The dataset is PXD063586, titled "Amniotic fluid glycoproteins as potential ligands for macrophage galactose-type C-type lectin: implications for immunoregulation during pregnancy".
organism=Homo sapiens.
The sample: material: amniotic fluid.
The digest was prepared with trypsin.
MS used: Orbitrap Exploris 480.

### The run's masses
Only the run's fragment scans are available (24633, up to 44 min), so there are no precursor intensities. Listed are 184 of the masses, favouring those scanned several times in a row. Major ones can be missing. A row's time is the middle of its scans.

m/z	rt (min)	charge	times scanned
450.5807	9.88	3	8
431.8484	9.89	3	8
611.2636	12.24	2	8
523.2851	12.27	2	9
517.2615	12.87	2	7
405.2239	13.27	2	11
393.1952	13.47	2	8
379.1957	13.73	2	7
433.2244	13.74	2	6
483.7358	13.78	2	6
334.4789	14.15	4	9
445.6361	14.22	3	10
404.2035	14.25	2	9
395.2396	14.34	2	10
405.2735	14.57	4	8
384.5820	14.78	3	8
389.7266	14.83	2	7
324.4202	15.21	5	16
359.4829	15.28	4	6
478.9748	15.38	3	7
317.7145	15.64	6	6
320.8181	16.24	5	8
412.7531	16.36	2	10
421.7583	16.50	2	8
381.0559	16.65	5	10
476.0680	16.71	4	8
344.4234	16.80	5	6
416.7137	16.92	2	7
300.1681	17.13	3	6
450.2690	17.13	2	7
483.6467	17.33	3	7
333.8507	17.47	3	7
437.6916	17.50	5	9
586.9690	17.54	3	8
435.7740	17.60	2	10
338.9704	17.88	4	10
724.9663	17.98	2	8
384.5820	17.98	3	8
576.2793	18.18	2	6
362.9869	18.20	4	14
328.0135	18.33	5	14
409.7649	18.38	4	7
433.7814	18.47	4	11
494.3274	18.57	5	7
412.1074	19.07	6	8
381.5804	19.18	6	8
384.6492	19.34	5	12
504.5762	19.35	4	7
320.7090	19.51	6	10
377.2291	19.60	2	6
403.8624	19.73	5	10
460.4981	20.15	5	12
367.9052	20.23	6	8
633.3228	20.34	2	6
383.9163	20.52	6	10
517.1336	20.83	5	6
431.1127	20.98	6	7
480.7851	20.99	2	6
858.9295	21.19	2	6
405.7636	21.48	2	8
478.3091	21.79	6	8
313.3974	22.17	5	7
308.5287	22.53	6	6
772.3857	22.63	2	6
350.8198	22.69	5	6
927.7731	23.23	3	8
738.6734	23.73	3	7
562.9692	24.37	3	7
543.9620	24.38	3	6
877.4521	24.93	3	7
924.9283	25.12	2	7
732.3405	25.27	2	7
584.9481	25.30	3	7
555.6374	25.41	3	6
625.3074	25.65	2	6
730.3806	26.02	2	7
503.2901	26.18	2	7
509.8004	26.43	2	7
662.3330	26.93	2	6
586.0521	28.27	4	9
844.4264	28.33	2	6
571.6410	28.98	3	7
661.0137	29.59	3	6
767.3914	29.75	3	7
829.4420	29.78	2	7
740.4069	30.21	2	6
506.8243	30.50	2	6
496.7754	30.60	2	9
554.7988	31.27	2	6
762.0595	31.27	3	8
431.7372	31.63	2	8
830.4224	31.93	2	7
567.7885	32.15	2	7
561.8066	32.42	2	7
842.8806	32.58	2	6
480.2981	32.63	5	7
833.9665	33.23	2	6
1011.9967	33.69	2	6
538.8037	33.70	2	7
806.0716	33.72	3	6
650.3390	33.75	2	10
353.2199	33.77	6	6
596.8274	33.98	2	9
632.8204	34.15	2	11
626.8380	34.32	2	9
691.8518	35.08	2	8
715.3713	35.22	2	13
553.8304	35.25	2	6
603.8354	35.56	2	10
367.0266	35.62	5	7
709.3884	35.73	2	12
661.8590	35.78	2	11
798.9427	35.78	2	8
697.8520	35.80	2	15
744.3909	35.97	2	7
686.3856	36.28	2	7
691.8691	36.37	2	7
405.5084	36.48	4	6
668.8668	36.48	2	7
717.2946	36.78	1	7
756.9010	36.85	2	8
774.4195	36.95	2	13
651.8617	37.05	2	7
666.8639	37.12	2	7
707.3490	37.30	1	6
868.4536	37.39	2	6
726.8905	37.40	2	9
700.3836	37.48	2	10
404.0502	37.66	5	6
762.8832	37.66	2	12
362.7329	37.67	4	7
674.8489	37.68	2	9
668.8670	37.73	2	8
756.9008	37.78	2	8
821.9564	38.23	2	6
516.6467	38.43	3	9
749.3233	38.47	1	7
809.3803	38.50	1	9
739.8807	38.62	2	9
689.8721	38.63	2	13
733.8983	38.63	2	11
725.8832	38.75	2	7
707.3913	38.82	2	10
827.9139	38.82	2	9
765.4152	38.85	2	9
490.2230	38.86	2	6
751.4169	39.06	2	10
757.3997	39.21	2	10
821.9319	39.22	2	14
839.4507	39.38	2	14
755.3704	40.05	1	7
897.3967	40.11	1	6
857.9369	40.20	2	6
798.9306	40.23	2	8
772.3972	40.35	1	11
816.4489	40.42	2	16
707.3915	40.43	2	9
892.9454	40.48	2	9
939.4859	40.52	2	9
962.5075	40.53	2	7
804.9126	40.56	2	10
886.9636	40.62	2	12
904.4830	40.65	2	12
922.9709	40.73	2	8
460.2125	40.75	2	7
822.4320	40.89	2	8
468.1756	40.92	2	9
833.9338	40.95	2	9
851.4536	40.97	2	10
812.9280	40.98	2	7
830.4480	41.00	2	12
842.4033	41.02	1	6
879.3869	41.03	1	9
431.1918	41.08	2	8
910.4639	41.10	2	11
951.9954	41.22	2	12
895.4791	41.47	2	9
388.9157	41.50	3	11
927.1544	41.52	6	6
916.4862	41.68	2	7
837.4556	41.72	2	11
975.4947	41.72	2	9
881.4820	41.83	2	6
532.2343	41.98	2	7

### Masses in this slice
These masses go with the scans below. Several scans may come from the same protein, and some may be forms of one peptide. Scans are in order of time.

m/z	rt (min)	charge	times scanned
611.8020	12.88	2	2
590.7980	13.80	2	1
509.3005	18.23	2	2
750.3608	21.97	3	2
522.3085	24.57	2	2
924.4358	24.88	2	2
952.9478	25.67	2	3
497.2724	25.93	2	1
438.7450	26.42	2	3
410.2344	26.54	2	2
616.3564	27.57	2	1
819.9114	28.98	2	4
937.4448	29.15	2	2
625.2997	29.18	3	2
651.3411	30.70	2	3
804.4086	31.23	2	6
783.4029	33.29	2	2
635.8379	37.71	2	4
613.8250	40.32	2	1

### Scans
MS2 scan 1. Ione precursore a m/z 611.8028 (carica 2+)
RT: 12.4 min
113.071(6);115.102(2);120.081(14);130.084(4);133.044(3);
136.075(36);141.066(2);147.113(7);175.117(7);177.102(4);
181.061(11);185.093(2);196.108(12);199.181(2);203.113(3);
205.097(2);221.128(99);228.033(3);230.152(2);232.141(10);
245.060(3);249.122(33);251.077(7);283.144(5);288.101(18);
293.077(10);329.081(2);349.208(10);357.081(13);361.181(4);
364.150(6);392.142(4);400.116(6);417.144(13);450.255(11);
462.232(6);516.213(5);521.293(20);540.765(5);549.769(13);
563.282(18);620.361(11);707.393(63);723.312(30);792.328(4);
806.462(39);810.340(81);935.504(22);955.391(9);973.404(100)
First choice: (+26)-NM(ox)EVSVATTTK 90%
Ion assignments:
- 113.071: a1
- 141.066: b1
- 147.113: y1
- 230.152: y2-H2O
- 288.101: b2
- 349.208: y3
- 400.116: b3-NH3
- 417.144: b3
- 450.255: y4
- 516.213: b4
- 521.293: y5
- 620.361: y6
- 707.393: y7
- 806.462: y8
- 935.504: y9

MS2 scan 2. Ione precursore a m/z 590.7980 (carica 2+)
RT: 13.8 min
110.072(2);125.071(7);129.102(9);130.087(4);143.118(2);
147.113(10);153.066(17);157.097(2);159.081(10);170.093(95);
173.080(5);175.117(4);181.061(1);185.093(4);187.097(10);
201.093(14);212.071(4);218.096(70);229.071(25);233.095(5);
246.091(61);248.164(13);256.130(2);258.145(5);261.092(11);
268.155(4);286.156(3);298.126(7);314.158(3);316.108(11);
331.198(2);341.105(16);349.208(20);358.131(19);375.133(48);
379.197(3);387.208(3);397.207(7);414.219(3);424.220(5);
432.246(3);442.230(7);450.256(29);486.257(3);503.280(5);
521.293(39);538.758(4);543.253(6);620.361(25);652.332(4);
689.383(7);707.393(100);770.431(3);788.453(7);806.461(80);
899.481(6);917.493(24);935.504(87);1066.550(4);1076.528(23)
Relative to scan 1, the neutral mass is about 42.01 Da lighter. Recurring here: scan 1's y1, y3, y4, y5, y6, y7, y8 and y9. Shifted by that mass: that scan's b2 to 246.091, b3 to 375.133.
First choice: NMEVSVATTTK 99%
Ion assignments:
- 129.102: y1-H2O
- 130.087: y1-NH3
- 147.113: y1
- 218.096: a2
- 233.095: int(ME-CO)
- 246.091: b2
- 248.164: y2
- 258.145: int(SVA)
- 261.092: int(ME)
- 331.198: y3-H2O
- 349.208: y3
- 375.133: b3
- 432.246: y4-H2O
- 450.256: y4
- 503.280: y5-H2O
- 521.293: y5
- 620.361: y6
- 689.383: y7-H2O
- 707.393: y7
- 788.453: y8-H2O
- 806.461: y8
- 917.493: y9-H2O
- 935.504: y9
- 1066.550: y10

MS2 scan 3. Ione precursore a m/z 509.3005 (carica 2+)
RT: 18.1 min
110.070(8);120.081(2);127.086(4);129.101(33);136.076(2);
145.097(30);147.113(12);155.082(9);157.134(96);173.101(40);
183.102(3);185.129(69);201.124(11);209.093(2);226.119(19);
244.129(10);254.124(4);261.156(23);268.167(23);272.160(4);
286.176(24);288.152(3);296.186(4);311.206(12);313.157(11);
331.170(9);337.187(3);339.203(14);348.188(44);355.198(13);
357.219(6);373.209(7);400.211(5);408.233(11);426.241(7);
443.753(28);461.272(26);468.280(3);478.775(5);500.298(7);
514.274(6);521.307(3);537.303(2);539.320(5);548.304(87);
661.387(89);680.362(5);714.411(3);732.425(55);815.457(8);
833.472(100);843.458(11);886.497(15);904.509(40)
First choice: LATALSLSNK 99%
Ion assignments:
- 129.101: y1-H2O
- 147.113: y1
- 157.134: a2
- 185.129: b2
- 201.124: int(LS)
- 244.129: y2-NH3
- 261.156: y2
- 268.167: b3-H2O
- 272.160: int(ALS)
- 286.176: b3
- 339.203: b4-H2O
- 348.188: y3
- 373.209: int(TALS)
- 408.233: y8-H2O²⁺
- 443.753: y9-H2O²⁺
- 461.272: y4
- 500.298: precursor-H2O²⁺
- 539.320: b6-H2O
- 548.304: y5
- 661.387: y6
- 714.411: y7-H2O
- 732.425: y7
- 815.457: y8-H2O
- 833.472: y8
- 886.497: y9-H2O
- 904.509: y9

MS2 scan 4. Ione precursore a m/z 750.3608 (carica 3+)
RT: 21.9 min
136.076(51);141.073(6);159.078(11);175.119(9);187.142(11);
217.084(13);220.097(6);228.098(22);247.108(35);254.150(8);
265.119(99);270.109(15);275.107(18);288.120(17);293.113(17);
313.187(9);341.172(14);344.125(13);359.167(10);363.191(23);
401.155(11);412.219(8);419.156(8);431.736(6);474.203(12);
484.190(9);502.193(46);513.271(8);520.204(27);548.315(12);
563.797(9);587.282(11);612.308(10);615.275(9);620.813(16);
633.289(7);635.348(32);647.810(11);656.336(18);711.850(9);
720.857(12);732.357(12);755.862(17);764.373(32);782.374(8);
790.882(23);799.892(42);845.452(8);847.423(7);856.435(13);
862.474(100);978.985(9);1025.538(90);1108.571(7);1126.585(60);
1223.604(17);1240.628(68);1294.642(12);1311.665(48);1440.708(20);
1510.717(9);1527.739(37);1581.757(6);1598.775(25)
First choice: EYSGTIASEANTYLNSK(cam)STR 75%
Ion assignments:
- 136.076: imm Y
- 159.078: int(GT)
- 175.119: y1
- 265.119: a2
- 270.109: int(ASE-H2O)
- 288.120: int(ASE)
- 293.113: b2
- 419.156: b4-H2O
- 431.736: y7²⁺
- 513.271: y8²⁺
- 520.204: b5-H2O
- 548.315: y4
- 563.797: y9²⁺
- 612.308: y10-NH3²⁺
- 620.813: y10²⁺
- 633.289: b6-H2O
- 635.348: y5
- 656.336: y11²⁺
- 711.850: y12-H2O²⁺
- 720.857: y12²⁺
- 732.357: y6-NH3
- 755.862: y13-NH3²⁺
- 764.373: y13²⁺
- 790.882: y14-H2O²⁺
- 799.892: y14²⁺
- 845.452: y7-NH3
- 847.423: y15-H2O²⁺
- 856.435: y15²⁺
- 862.474: y7
- 978.985: y18²⁺
- 1025.538: y8
- 1108.571: y9-H2O
- 1126.585: y9
- 1223.604: y10-NH3
- 1240.628: y10
- 1294.642: y11-NH3
- 1311.665: y11
- 1440.708: y12
- 1510.717: y13-NH3
- 1527.739: y13
- 1581.757: y14-NH3
- 1598.775: y14

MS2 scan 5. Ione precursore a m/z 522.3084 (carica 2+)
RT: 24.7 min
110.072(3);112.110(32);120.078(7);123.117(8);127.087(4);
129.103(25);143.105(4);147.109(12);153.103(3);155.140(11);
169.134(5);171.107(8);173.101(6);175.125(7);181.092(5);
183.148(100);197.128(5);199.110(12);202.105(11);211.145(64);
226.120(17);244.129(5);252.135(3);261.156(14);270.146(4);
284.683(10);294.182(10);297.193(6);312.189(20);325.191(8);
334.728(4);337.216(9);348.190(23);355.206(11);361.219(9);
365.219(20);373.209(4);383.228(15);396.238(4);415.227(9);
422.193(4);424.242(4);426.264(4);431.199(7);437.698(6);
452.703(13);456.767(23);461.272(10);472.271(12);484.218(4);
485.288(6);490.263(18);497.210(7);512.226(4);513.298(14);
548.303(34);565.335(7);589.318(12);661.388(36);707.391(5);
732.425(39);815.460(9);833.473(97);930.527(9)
Relative to scan 3, the neutral mass is about 26.02 Da heavier. The peaks in common include scan 3's y2, y3, y4, y5, y6, y7 and y8. Moved by the same mass: that scan's b2 to 211.145, b3 to 312.189.
First choice: (+26)-LATALSLSNK 50%
Ion assignments:
- 112.110: a1
- 129.103: y1-H2O
- 183.148: a2
- 211.145: b2
- 244.129: y2-NH3
- 261.156: y2
- 294.182: b3-H2O
- 312.189: b3
- 348.190: y3
- 365.219: b4-H2O
- 373.209: int(TALS)
- 383.228: b4
- 461.272: y4
- 513.298: precursor-H2O²⁺
- 548.303: y5
- 565.335: b6-H2O
- 661.388: y6
- 732.425: y7
- 815.460: y8-H2O
- 833.473: y8

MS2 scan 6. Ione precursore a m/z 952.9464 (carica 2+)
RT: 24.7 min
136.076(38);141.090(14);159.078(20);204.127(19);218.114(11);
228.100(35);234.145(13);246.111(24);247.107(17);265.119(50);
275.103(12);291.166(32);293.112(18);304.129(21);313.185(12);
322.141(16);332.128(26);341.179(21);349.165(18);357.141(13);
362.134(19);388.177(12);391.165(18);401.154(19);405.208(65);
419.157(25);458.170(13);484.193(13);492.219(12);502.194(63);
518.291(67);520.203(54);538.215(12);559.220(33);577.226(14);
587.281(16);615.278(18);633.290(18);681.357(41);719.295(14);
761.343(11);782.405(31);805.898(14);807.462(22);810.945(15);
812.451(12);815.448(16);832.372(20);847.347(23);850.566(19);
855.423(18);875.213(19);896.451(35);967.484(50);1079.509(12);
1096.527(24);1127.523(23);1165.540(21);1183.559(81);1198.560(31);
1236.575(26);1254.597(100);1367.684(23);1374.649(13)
First choice: no confident match

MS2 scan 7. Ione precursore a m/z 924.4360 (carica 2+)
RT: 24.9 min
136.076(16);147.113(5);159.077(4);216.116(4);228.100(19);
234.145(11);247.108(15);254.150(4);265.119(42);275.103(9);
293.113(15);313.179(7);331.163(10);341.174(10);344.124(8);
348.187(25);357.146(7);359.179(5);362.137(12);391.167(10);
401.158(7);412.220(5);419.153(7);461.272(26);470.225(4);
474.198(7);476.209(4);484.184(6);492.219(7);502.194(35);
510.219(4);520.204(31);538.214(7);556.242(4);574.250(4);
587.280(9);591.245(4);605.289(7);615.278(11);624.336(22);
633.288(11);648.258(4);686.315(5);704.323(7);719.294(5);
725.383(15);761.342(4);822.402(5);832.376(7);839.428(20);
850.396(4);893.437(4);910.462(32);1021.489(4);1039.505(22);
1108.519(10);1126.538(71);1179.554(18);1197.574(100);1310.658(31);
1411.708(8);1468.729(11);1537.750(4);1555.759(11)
First choice: EYSGTIASEANTYLNSK 99%
Ion assignments:
- 136.076: imm Y
- 147.113: y1
- 159.077: int(GT)
- 234.145: y2
- 265.119: a2
- 275.103: b2-H2O
- 293.113: b2
- 331.163: y3-NH3
- 348.187: y3
- 362.137: b3-H2O
- 419.153: b4-H2O
- 461.272: y4
- 510.219: a5
- 520.204: b5-H2O
- 538.214: b5
- 624.336: y5
- 633.288: b6-H2O
- 704.323: b7-H2O
- 725.383: y6
- 822.402: y7-NH3
- 839.428: y7
- 893.437: y8-NH3
- 910.462: y8
- 1021.489: y9-H2O
- 1039.505: y9
- 1108.519: y10-H2O
- 1126.538: y10
- 1179.554: y11-H2O
- 1197.574: y11
- 1310.658: y12
- 1411.708: y13
- 1468.729: y14
- 1537.750: y15-H2O
- 1555.759: y15

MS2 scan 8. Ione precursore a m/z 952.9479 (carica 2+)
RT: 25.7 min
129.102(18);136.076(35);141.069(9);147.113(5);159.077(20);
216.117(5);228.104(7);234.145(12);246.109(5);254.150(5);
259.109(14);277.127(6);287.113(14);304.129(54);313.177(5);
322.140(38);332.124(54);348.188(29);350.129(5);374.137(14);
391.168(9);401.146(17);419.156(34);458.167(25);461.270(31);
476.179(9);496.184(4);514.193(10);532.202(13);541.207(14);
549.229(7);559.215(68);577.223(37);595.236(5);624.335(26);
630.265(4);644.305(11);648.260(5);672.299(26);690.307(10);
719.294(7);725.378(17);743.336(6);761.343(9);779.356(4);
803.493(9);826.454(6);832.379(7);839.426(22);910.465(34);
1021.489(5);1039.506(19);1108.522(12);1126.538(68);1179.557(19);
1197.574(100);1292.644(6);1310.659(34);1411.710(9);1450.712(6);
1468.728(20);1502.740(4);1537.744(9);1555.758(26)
Against scan 7, the neutral mass is about 57.02 Da heavier. The peaks in common include scan 7's y8, y9, y10, y11, y12, y13, y14 and y15. Shifted by that mass: that scan's b5 to 595.236.
First choice: E(cam)YSGTIASEANTYLNSK 50% or (cam)-EYSGTIASEANTYLNSK 20%
These differ only in where the modification sits.
Ion assignments (best match):
- 129.102: y1-H2O
- 136.076: imm Y
- 147.113: y1
- 159.077: a1
- 234.145: y2
- 246.109: int(SGT)
- 322.140: a2
- 332.124: b2-H2O
- 348.188: y3
- 419.156: b3-H2O
- 461.270: y4
- 476.179: b4-H2O
- 577.223: b5-H2O
- 595.236: b5
- 624.335: y5
- 690.307: b6-H2O
- 725.378: y6
- 761.343: b7-H2O
- 779.356: b7
- 839.426: y7
- 910.465: y8
- 1021.489: y9-H2O
- 1039.506: y9
- 1108.522: y10-H2O
- 1126.538: y10
- 1179.557: y11-H2O
- 1197.574: y11
- 1292.644: y12-H2O
- 1310.659: y12
- 1411.710: y13
- 1450.712: y14-H2O
- 1468.728: y14
- 1537.744: y15-H2O
- 1555.758: y15

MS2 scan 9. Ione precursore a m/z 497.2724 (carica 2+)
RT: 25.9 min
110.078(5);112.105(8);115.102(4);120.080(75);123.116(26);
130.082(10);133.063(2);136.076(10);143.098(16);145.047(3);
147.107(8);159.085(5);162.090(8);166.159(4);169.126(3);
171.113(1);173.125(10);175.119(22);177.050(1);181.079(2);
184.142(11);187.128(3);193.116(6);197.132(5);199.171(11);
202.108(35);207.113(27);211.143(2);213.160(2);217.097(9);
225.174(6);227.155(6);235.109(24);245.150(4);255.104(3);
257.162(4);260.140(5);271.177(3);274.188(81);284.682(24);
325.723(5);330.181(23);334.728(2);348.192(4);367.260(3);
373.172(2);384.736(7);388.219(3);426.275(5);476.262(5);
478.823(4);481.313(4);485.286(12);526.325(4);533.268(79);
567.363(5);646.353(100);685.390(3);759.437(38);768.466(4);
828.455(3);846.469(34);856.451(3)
First choice: FSILGSDVR 99%
Ion assignments:
- 120.080: imm F
- 171.113: int(LG)
- 175.119: y1
- 207.113: a2
- 217.097: b2-H2O
- 235.109: b2
- 257.162: y2-NH3
- 274.188: y2
- 330.181: b3-H2O
- 348.192: b3
- 373.172: int(LGSD)
- 533.268: y5
- 646.353: y6
- 759.437: y7
- 828.455: y8-H2O
- 846.469: y8

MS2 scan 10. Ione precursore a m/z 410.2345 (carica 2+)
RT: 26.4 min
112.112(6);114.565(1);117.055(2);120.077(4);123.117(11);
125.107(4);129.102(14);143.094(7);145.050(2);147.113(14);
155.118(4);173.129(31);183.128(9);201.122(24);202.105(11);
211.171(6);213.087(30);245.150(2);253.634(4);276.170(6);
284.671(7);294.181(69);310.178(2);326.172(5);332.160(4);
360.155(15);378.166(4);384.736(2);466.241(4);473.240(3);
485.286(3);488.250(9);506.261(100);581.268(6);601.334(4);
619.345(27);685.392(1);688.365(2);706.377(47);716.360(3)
First choice: LSLPDFK 95%
Ion assignments:
- 129.102: y1-H2O
- 147.113: y1
- 173.129: a2
- 201.122: b2
- 213.087: int(PD)
- 253.634: y4²⁺
- 276.170: y2-H2O
- 294.181: y2
- 310.178: y5²⁺
- 326.172: int(LPD)
- 360.155: int(PDF)
- 473.240: int(LPDF)
- 488.250: y4-H2O
- 506.261: y4
- 601.334: y5-H2O
- 619.345: y5
- 688.365: y6-H2O
- 706.377: y6

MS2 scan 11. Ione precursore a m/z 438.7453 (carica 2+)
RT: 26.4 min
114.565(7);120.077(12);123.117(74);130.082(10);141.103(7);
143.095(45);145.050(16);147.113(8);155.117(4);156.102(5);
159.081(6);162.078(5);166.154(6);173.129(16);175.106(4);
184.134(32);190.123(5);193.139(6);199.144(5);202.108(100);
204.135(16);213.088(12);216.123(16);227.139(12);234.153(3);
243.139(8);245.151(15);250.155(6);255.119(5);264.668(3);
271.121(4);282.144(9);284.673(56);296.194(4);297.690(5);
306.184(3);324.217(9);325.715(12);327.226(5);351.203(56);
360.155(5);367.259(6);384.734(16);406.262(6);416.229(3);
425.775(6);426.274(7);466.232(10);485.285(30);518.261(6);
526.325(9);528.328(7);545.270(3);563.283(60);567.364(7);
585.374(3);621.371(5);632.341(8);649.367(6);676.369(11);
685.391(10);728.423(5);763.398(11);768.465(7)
Compared with scan 10, the neutral mass is about 57.02 Da heavier. Moved by the same mass, divided by the ion's charge: that scan's y1 to 204.135, y2 to 351.203, y4 to 563.283, y4²⁺ to 282.144, y5 to 676.369.
First choice: LSLPDFK(cam) 75%
Ion assignments:
- 173.129: a2
- 204.135: y1
- 282.144: y4²⁺
- 296.194: b3-H2O
- 351.203: y2
- 360.155: int(PDF)
- 466.232: y3
- 545.270: y4-H2O
- 563.283: y4
- 676.369: y5
- 763.398: y6

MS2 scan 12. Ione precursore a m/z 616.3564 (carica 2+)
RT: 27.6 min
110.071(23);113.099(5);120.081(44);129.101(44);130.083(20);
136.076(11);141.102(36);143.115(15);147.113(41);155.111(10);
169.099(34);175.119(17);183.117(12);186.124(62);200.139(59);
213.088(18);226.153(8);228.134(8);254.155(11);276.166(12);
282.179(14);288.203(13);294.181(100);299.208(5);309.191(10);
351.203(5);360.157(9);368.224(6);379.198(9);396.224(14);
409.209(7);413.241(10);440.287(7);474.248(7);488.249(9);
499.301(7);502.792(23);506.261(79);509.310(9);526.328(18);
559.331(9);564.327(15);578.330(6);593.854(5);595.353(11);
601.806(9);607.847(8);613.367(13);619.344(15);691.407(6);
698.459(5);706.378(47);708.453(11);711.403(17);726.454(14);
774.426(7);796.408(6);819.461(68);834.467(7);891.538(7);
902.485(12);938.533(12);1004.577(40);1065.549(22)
Against scan 10, the neutral mass is about 412.24 Da heavier. Recurring here: scan 10's y1, y2, y4, y5 and y6. Moved by the same mass: scan 10's b2 to 613.367 (b5 here).
First choice: NLK(cam)LSLPDFK 90%
Ion assignments:
- 120.081: imm F
- 129.101: y1-H2O
- 147.113: y1
- 200.139: a2
- 213.088: int(PD)
- 228.134: b2
- 294.181: y2
- 299.208: int(LK(cam))
- 360.157: int(PDF)
- 396.224: b3-NH3
- 409.209: y3
- 488.249: y4-H2O
- 502.792: y8²⁺
- 506.261: y4
- 509.310: b4-NH3
- 559.331: y9²⁺
- 595.353: b5-H2O
- 607.847: precursor-NH3²⁺
- 613.367: b5
- 619.344: y5
- 698.459: a6
- 706.378: y6
- 726.454: b6
- 819.461: y7
- 938.533: b8
- 1004.577: y8

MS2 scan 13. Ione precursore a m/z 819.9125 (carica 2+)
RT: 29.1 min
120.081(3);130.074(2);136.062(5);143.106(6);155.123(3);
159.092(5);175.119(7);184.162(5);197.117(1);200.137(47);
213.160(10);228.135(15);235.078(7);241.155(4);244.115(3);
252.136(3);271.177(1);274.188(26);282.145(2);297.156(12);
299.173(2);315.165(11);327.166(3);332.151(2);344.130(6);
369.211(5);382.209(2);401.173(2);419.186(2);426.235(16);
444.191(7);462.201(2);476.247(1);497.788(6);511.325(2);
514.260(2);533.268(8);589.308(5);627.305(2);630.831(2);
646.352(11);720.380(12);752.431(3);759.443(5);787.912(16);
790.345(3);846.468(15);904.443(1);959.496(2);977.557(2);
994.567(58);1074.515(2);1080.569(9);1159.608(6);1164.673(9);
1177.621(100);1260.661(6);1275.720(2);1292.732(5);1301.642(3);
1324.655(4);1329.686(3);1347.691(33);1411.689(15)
Relative to scan 9, the neutral mass is about 645.28 Da heavier. The peaks in common include that scan's y1, y2, y5, y6, y7 and y8.
First choice: (cam)-AVSM(ox)PSFSILGSDVR 65%
Ion assignments:
- 120.081: imm F
- 175.119: y1
- 200.137: a2
- 228.135: b2
- 274.188: y2
- 297.156: b3-H2O
- 315.165: b3
- 444.191: b4-H2O
- 462.201: b4
- 476.247: y4
- 533.268: y5
- 589.308: y11²⁺
- 646.352: y6
- 759.443: y7
- 787.912: precursor-CH4SO²⁺
- 846.468: y8
- 1080.569: y10
- 1159.608: y11-H2O
- 1177.621: y11
- 1260.661: y12-CH4SO
- 1301.642: b13-CH4SO
- 1324.655: y12
- 1347.691: y13-CH4SO
- 1411.689: y13

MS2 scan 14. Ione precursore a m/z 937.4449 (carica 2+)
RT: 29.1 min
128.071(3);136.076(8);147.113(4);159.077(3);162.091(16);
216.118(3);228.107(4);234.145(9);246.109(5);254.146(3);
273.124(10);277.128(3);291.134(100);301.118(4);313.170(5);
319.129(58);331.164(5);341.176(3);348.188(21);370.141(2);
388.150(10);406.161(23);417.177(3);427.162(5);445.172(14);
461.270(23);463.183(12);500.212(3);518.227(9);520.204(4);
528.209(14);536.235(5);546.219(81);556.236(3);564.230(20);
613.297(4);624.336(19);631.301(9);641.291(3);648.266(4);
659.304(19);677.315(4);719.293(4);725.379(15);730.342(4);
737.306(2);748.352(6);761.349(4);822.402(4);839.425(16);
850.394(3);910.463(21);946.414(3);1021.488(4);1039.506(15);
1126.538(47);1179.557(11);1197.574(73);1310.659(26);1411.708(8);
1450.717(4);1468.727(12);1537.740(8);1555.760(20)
Compared with scan 7, the neutral mass is about 26.02 Da heavier. Recurring here: scan 7's y8, y9, y10, y11, y12, y13, y14 and y15. Moved by the same mass: that scan's b2 to 319.129, b5 to 564.230.
First choice: (+26)-EYSGTIASEANTYLNSK 85%
Ion assignments:
- 128.071: a1
- 136.076: imm Y
- 147.113: y1
- 159.077: int(GT)
- 234.145: y2
- 246.109: int(SGT)
- 291.134: a2
- 301.118: b2-H2O
- 319.129: b2
- 331.164: y3-NH3
- 348.188: y3
- 388.150: b3-H2O
- 406.161: b3
- 445.172: b4-H2O
- 461.270: y4
- 463.183: b4
- 536.235: a5
- 546.219: b5-H2O
- 564.230: b5
- 624.336: y5
- 659.304: b6-H2O
- 677.315: b6
- 725.379: y6
- 730.342: b7-H2O
- 748.352: b7
- 822.402: y7-NH3
- 839.425: y7
- 910.463: y8
- 946.414: b9-H2O
- 1021.488: y9-H2O
- 1039.506: y9
- 1126.538: y10
- 1179.557: y11-H2O
- 1197.574: y11
- 1310.659: y12
- 1411.708: y13
- 1450.717: y14-H2O
- 1468.727: y14
- 1537.740: y15-H2O
- 1555.760: y15

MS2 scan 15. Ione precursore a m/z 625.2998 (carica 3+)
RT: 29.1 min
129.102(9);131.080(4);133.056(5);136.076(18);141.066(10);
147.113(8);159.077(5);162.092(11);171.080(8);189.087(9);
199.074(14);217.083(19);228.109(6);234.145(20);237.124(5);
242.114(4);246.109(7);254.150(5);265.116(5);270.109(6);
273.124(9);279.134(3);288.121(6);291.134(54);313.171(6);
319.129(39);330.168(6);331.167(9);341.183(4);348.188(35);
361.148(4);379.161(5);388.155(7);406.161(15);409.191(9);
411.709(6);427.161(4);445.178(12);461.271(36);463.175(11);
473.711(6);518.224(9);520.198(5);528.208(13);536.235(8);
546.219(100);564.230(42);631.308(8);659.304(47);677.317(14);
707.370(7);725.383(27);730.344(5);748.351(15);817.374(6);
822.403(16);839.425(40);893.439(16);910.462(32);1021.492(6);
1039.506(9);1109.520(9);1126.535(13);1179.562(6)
The same neutral mass as scan 14, in a different charge state and at about the same time. Shared peaks include that scan's y2, y3, y4, y6, y7, y8, y9 and y10.
First choice: (+26)-EYSGTIASEANTYLNSK 90%
Ion assignments:
- 129.102: y1-H2O
- 131.080: int(GT-CO)
- 136.076: imm Y
- 141.066: int(GT-H2O)
- 147.113: y1
- 159.077: int(GT)
- 189.087: int(SE-CO)
- 217.083: int(SE)
- 234.145: y2
- 237.124: int(TY-CO)
- 246.109: int(SGT)
- 265.116: int(TY)
- 270.109: int(ASE-H2O)
- 288.121: int(ASE)
- 291.134: a2
- 319.129: b2
- 348.188: y3
- 361.148: int(NTY-H2O)
- 379.161: int(NTY)
- 388.155: b3-H2O
- 406.161: b3
- 461.271: y4
- 536.235: a5
- 546.219: b5-H2O
- 564.230: b5
- 659.304: b6-H2O
- 677.317: b6
- 707.370: y6-H2O
- 725.383: y6
- 730.344: b7-H2O
- 748.351: b7
- 817.374: b8-H2O
- 822.403: y7-NH3
- 839.425: y7
- 893.439: y8-NH3
- 910.462: y8
- 1021.492: y9-H2O
- 1039.506: y9
- 1109.520: y10-NH3
- 1126.535: y10
- 1179.562: y11-H2O

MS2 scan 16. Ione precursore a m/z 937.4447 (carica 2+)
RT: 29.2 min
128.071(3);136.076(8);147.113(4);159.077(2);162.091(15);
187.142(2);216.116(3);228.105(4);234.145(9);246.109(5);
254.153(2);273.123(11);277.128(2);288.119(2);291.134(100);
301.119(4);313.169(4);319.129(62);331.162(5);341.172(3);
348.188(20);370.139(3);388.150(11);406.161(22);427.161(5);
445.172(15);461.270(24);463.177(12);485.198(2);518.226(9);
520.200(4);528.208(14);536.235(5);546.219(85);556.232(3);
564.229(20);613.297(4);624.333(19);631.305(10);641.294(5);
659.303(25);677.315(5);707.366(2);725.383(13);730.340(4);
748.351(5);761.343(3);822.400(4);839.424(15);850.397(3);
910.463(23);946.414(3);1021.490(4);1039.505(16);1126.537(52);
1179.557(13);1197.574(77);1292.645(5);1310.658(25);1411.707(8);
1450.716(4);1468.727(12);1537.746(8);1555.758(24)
The same precursor as scan 14 and at about the same time. The peaks in common include that scan's y8, y9, y10, y11, y12, y13, y14 and y15.
First choice: (+26)-EYSGTIASEANTYLNSK 90%
Ion assignments:
- 128.071: a1
- 136.076: imm Y
- 147.113: y1
- 159.077: int(GT)
- 234.145: y2
- 246.109: int(SGT)
- 288.119: int(ASE)
- 291.134: a2
- 301.119: b2-H2O
- 319.129: b2
- 331.162: y3-NH3
- 348.188: y3
- 388.150: b3-H2O
- 406.161: b3
- 445.172: b4-H2O
- 461.270: y4
- 536.235: a5
- 546.219: b5-H2O
- 564.229: b5
- 624.333: y5
- 659.303: b6-H2O
- 677.315: b6
- 707.366: y6-H2O
- 725.383: y6
- 730.340: b7-H2O
- 748.351: b7
- 822.400: y7-NH3
- 839.424: y7
- 910.463: y8
- 946.414: b9-H2O
- 1021.490: y9-H2O
- 1039.505: y9
- 1126.537: y10
- 1179.557: y11-H2O
- 1197.574: y11
- 1292.645: y12-H2O
- 1310.658: y12
- 1411.707: y13
- 1450.716: y14-H2O
- 1468.727: y14
- 1537.746: y15-H2O
- 1555.758: y15

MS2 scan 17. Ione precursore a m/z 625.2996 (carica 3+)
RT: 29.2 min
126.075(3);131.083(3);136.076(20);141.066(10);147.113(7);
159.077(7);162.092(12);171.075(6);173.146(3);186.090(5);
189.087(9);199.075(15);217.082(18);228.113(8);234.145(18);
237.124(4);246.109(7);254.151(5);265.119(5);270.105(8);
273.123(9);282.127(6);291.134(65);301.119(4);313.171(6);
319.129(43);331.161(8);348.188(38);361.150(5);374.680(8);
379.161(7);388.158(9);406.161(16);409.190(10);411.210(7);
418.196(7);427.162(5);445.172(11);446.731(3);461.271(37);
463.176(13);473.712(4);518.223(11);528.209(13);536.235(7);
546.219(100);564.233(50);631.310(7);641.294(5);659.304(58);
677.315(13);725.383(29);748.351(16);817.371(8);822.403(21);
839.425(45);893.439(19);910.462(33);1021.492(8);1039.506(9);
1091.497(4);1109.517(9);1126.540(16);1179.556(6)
The same precursor as scan 15 and at about the same time. Shared peaks include that scan's y2, y3, y4, y6, y7, y8, y9 and y10.
First choice: (+26)-EYSGTIASEANTYLNSK 90%
Ion assignments:
- 131.083: int(GT-CO)
- 136.076: imm Y
- 141.066: int(GT-H2O)
- 147.113: y1
- 159.077: int(GT)
- 189.087: int(SE-CO)
- 217.082: int(SE)
- 234.145: y2
- 237.124: int(TY-CO)
- 246.109: int(SGT)
- 265.119: int(TY)
- 291.134: a2
- 301.119: b2-H2O
- 319.129: b2
- 331.161: y3-NH3
- 348.188: y3
- 361.150: int(NTY-H2O)
- 379.161: int(NTY)
- 406.161: b3
- 411.210: y7-H2O²⁺
- 445.172: b4-H2O
- 446.731: y8-H2O²⁺
- 461.271: y4
- 536.235: a5
- 546.219: b5-H2O
- 564.233: b5
- 659.304: b6-H2O
- 677.315: b6
- 725.383: y6
- 748.351: b7
- 817.371: b8-H2O
- 822.403: y7-NH3
- 839.425: y7
- 893.439: y8-NH3
- 910.462: y8
- 1021.492: y9-H2O
- 1039.506: y9
- 1109.517: y10-NH3
- 1126.540: y10
- 1179.556: y11-H2O

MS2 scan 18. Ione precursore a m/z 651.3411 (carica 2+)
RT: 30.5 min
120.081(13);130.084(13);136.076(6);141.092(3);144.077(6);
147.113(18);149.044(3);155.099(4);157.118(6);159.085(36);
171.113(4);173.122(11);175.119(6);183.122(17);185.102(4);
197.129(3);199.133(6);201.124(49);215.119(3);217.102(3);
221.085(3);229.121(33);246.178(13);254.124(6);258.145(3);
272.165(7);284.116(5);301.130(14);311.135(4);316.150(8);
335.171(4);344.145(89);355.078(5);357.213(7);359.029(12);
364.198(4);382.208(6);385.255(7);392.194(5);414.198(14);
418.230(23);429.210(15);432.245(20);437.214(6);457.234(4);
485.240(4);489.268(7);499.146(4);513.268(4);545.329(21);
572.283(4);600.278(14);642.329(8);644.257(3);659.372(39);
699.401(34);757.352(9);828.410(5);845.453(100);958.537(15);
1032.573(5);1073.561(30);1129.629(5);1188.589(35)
First choice: IDDIWNLE(cam)VK 90%
Ion assignments:
- 130.084: y1-NH3
- 147.113: y1
- 201.124: a2
- 229.121: b2
- 246.178: y2
- 301.130: int(WN)
- 316.150: a3
- 344.145: b3
- 414.198: int(NLE(cam))
- 432.245: y3
- 457.234: b4
- 513.268: int(NLE(cam)V)
- 545.329: y4
- 600.278: int(WNLE(cam))
- 642.329: precursor-H2O²⁺
- 659.372: y5
- 757.352: b6
- 845.453: y6
- 958.537: y7
- 1073.561: y8
- 1188.589: y9

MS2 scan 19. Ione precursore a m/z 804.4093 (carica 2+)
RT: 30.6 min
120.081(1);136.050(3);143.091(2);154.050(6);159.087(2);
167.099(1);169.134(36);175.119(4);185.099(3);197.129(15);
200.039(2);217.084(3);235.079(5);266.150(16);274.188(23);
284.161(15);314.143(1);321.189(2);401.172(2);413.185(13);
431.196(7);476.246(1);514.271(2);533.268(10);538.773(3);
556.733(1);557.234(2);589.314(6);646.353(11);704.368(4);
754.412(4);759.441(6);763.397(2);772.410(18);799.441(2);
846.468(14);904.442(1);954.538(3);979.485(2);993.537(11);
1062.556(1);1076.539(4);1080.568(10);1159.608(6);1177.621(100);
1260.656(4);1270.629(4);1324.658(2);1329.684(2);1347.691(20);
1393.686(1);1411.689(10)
Against scan 9, the neutral mass is about 614.27 Da heavier. The peaks in common include that scan's y1, y2, y5, y6, y7 and y8.
First choice: (+26)-AVSM(ox)PSFSILGSDVR 80%
Ion assignments:
- 120.081: imm F
- 169.134: a2
- 175.119: y1
- 197.129: b2
- 266.150: b3-H2O
- 274.188: y2
- 284.161: b3
- 413.185: b4-H2O
- 431.196: b4
- 476.246: y4
- 533.268: y5
- 589.314: y11²⁺
- 646.353: y6
- 759.441: y7
- 772.410: precursor-CH4SO²⁺
- 846.468: y8
- 993.537: y9
- 1062.556: y10-H2O
- 1080.568: y10
- 1159.608: y11-H2O
- 1177.621: y11
- 1260.656: y12-CH4SO
- 1270.629: b13-CH4SO
- 1324.658: y12
- 1347.691: y13-CH4SO
- 1393.686: y13-H2O
- 1411.689: y13

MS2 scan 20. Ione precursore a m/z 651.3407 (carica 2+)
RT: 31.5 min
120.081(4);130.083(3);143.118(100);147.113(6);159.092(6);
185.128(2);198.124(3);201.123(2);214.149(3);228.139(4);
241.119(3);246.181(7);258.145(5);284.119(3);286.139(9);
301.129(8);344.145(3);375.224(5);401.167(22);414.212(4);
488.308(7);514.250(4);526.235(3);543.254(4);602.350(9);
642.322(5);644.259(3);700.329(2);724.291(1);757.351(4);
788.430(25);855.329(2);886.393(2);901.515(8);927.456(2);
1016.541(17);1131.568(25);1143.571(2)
First choice: (cam)-IDDIWNLEVK 85%
Ion assignments:
- 143.118: a1
- 147.113: y1
- 159.092: imm W
- 246.181: y2
- 258.145: a2
- 286.139: b2
- 301.129: int(WN)
- 344.145: int(DDI)
- 375.224: y3
- 401.167: b3
- 414.212: int(IWN)
- 488.308: y4
- 514.250: b4
- 543.254: int(WNLE)
- 602.350: y5
- 700.329: b5
- 788.430: y6
- 901.515: y7
- 927.456: b7
- 1016.541: y8
- 1131.568: y9

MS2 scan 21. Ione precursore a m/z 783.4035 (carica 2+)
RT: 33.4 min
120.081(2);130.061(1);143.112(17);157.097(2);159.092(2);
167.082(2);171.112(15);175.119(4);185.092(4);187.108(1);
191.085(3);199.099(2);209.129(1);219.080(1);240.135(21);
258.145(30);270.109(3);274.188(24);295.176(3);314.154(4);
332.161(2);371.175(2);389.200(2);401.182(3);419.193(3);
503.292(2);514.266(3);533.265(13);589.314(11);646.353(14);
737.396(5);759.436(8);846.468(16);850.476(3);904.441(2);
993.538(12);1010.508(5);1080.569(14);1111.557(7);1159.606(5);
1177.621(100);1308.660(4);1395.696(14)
Relative to scan 9, this peptide measures about 572.26 Da heavier. The peaks in common include scan 9's y1, y2, y5, y6, y7 and y8.
First choice: AVSMPSFSILGSDVR 99%
Ion assignments:
- 120.081: imm F
- 157.097: int(PS-CO)
- 167.082: int(PS-H2O)
- 171.112: b2
- 175.119: y1
- 185.092: int(PS)
- 187.108: int(VS)
- 191.085: int(SM-CO)
- 219.080: int(SM)
- 240.135: b3-H2O
- 258.145: b3
- 274.188: y2
- 332.161: int(PSF)
- 371.175: b4-H2O
- 419.193: int(PSFS)
- 533.265: y5
- 589.314: y11²⁺
- 646.353: y6
- 759.436: y7
- 846.468: y8
- 993.538: y9
- 1080.569: y10
- 1159.606: y11-H2O
- 1177.621: y11
- 1308.660: y12
- 1395.696: y13

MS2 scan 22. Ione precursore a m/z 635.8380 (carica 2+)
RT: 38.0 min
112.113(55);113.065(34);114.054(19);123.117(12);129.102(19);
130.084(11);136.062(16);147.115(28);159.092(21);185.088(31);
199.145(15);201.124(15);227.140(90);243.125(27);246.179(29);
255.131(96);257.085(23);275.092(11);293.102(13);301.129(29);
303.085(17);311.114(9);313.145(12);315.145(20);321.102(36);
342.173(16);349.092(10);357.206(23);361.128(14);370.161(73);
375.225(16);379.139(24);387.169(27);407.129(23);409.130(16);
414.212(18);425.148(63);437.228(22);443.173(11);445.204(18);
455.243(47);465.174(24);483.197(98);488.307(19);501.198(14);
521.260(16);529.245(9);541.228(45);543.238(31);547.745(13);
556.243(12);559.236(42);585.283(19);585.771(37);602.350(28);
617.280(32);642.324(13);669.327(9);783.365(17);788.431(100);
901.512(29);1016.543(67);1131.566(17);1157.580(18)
Compared with scan 20, this peptide measures about 31.01 Da lighter. The peaks in common include scan 20's y2, y3, y4, y5, y6, y7, y8 and y9. Shifted by that mass: scan 20's b2 to 255.131, b3 to 370.161, b5 to 669.327.
First choice: (+26)-IDDIWNLEVK 80%
Ion assignments:
- 112.113: a1
- 129.102: y1-H2O
- 130.084: y1-NH3
- 147.115: y1
- 159.092: imm W
- 227.140: a2
- 246.179: y2
- 255.131: b2
- 370.161: b3
- 375.225: y3
- 414.212: int(IWN)
- 488.307: y4
- 602.350: y5
- 669.327: b5
- 783.365: b6
- 788.431: y6
- 901.512: y7
- 1016.543: y8
- 1131.566: y9

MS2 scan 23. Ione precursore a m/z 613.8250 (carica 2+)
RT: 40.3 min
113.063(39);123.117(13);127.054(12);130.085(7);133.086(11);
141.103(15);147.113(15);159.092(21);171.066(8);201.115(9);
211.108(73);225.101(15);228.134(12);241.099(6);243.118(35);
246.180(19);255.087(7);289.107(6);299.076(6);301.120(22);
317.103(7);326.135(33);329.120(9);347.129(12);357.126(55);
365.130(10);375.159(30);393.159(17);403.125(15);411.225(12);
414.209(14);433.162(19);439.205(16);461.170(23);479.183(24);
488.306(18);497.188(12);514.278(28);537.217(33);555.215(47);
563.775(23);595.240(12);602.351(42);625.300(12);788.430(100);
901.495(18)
Relative to scan 20, this peptide measures about 75.03 Da lighter. The peaks in common include that scan's y1, y2, y4, y5 and y6. Moved by the same mass: that scan's b2 to 211.108, b3 to 326.135, b5 to 625.300.
First choice: ID(-h2o)DIWNLEVK 85%
Ion assignments:
- 130.085: y1-NH3
- 147.113: y1
- 159.092: imm W
- 211.108: b2
- 246.180: y2
- 326.135: b3
- 488.306: y4
- 602.351: y5
- 625.300: b5
- 788.430: y6

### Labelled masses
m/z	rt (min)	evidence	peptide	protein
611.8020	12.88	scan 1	(+26)-NM(ox)EVSVATTTK	APOB
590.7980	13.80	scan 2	NMEVSVATTTK	APOB
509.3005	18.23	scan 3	LATALSLSNK	APOB
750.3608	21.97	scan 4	EYSGTIASEANTYLNSK(cam)STR (uncertain)	APOB, if the peptide is right
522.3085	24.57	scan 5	(+26)-LATALSLSNK (uncertain)	APOB, if the peptide is right
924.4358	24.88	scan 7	EYSGTIASEANTYLNSK	APOB
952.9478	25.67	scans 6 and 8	E(cam)YSGTIASEANTYLNSK (uncertain)	APOB, if the peptide is right
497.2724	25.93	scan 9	FSILGSDVR	APOB
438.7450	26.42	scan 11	LSLPDFK(cam) (uncertain)	APOB, if the peptide is right
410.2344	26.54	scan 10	LSLPDFK	APOB
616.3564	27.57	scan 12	NLK(cam)LSLPDFK	APOB
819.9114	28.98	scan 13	(cam)-AVSM(ox)PSFSILGSDVR (uncertain)	APOB, if the peptide is right
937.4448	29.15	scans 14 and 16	(+26)-EYSGTIASEANTYLNSK	APOB
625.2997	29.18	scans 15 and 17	(+26)-EYSGTIASEANTYLNSK	APOB
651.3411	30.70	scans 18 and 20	IDDIWNLE(cam)VK	APOB
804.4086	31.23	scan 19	(+26)-AVSM(ox)PSFSILGSDVR (uncertain)	APOB, if the peptide is right
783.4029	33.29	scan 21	AVSMPSFSILGSDVR	APOB
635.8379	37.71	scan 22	(+26)-IDDIWNLEVK (uncertain)	APOB, if the peptide is right
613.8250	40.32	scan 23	ID(-h2o)DIWNLEVK	APOB

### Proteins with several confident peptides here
- Scans 1, 2, 3, 7, 9, 10, 12, 14, 15, 16, 17, 18, 20, 21 and 23: 8 peptides of Apolipoprotein B-100 (APOB, P04114). These scans cover residues 3277-3291, 3312-3321, 3395-3404, 3420-3430, 3508-3524 and 3538-3547 of its 4563 residues. Scans 4, 5, 8, 11, 13, 19 and 22 may belong here too.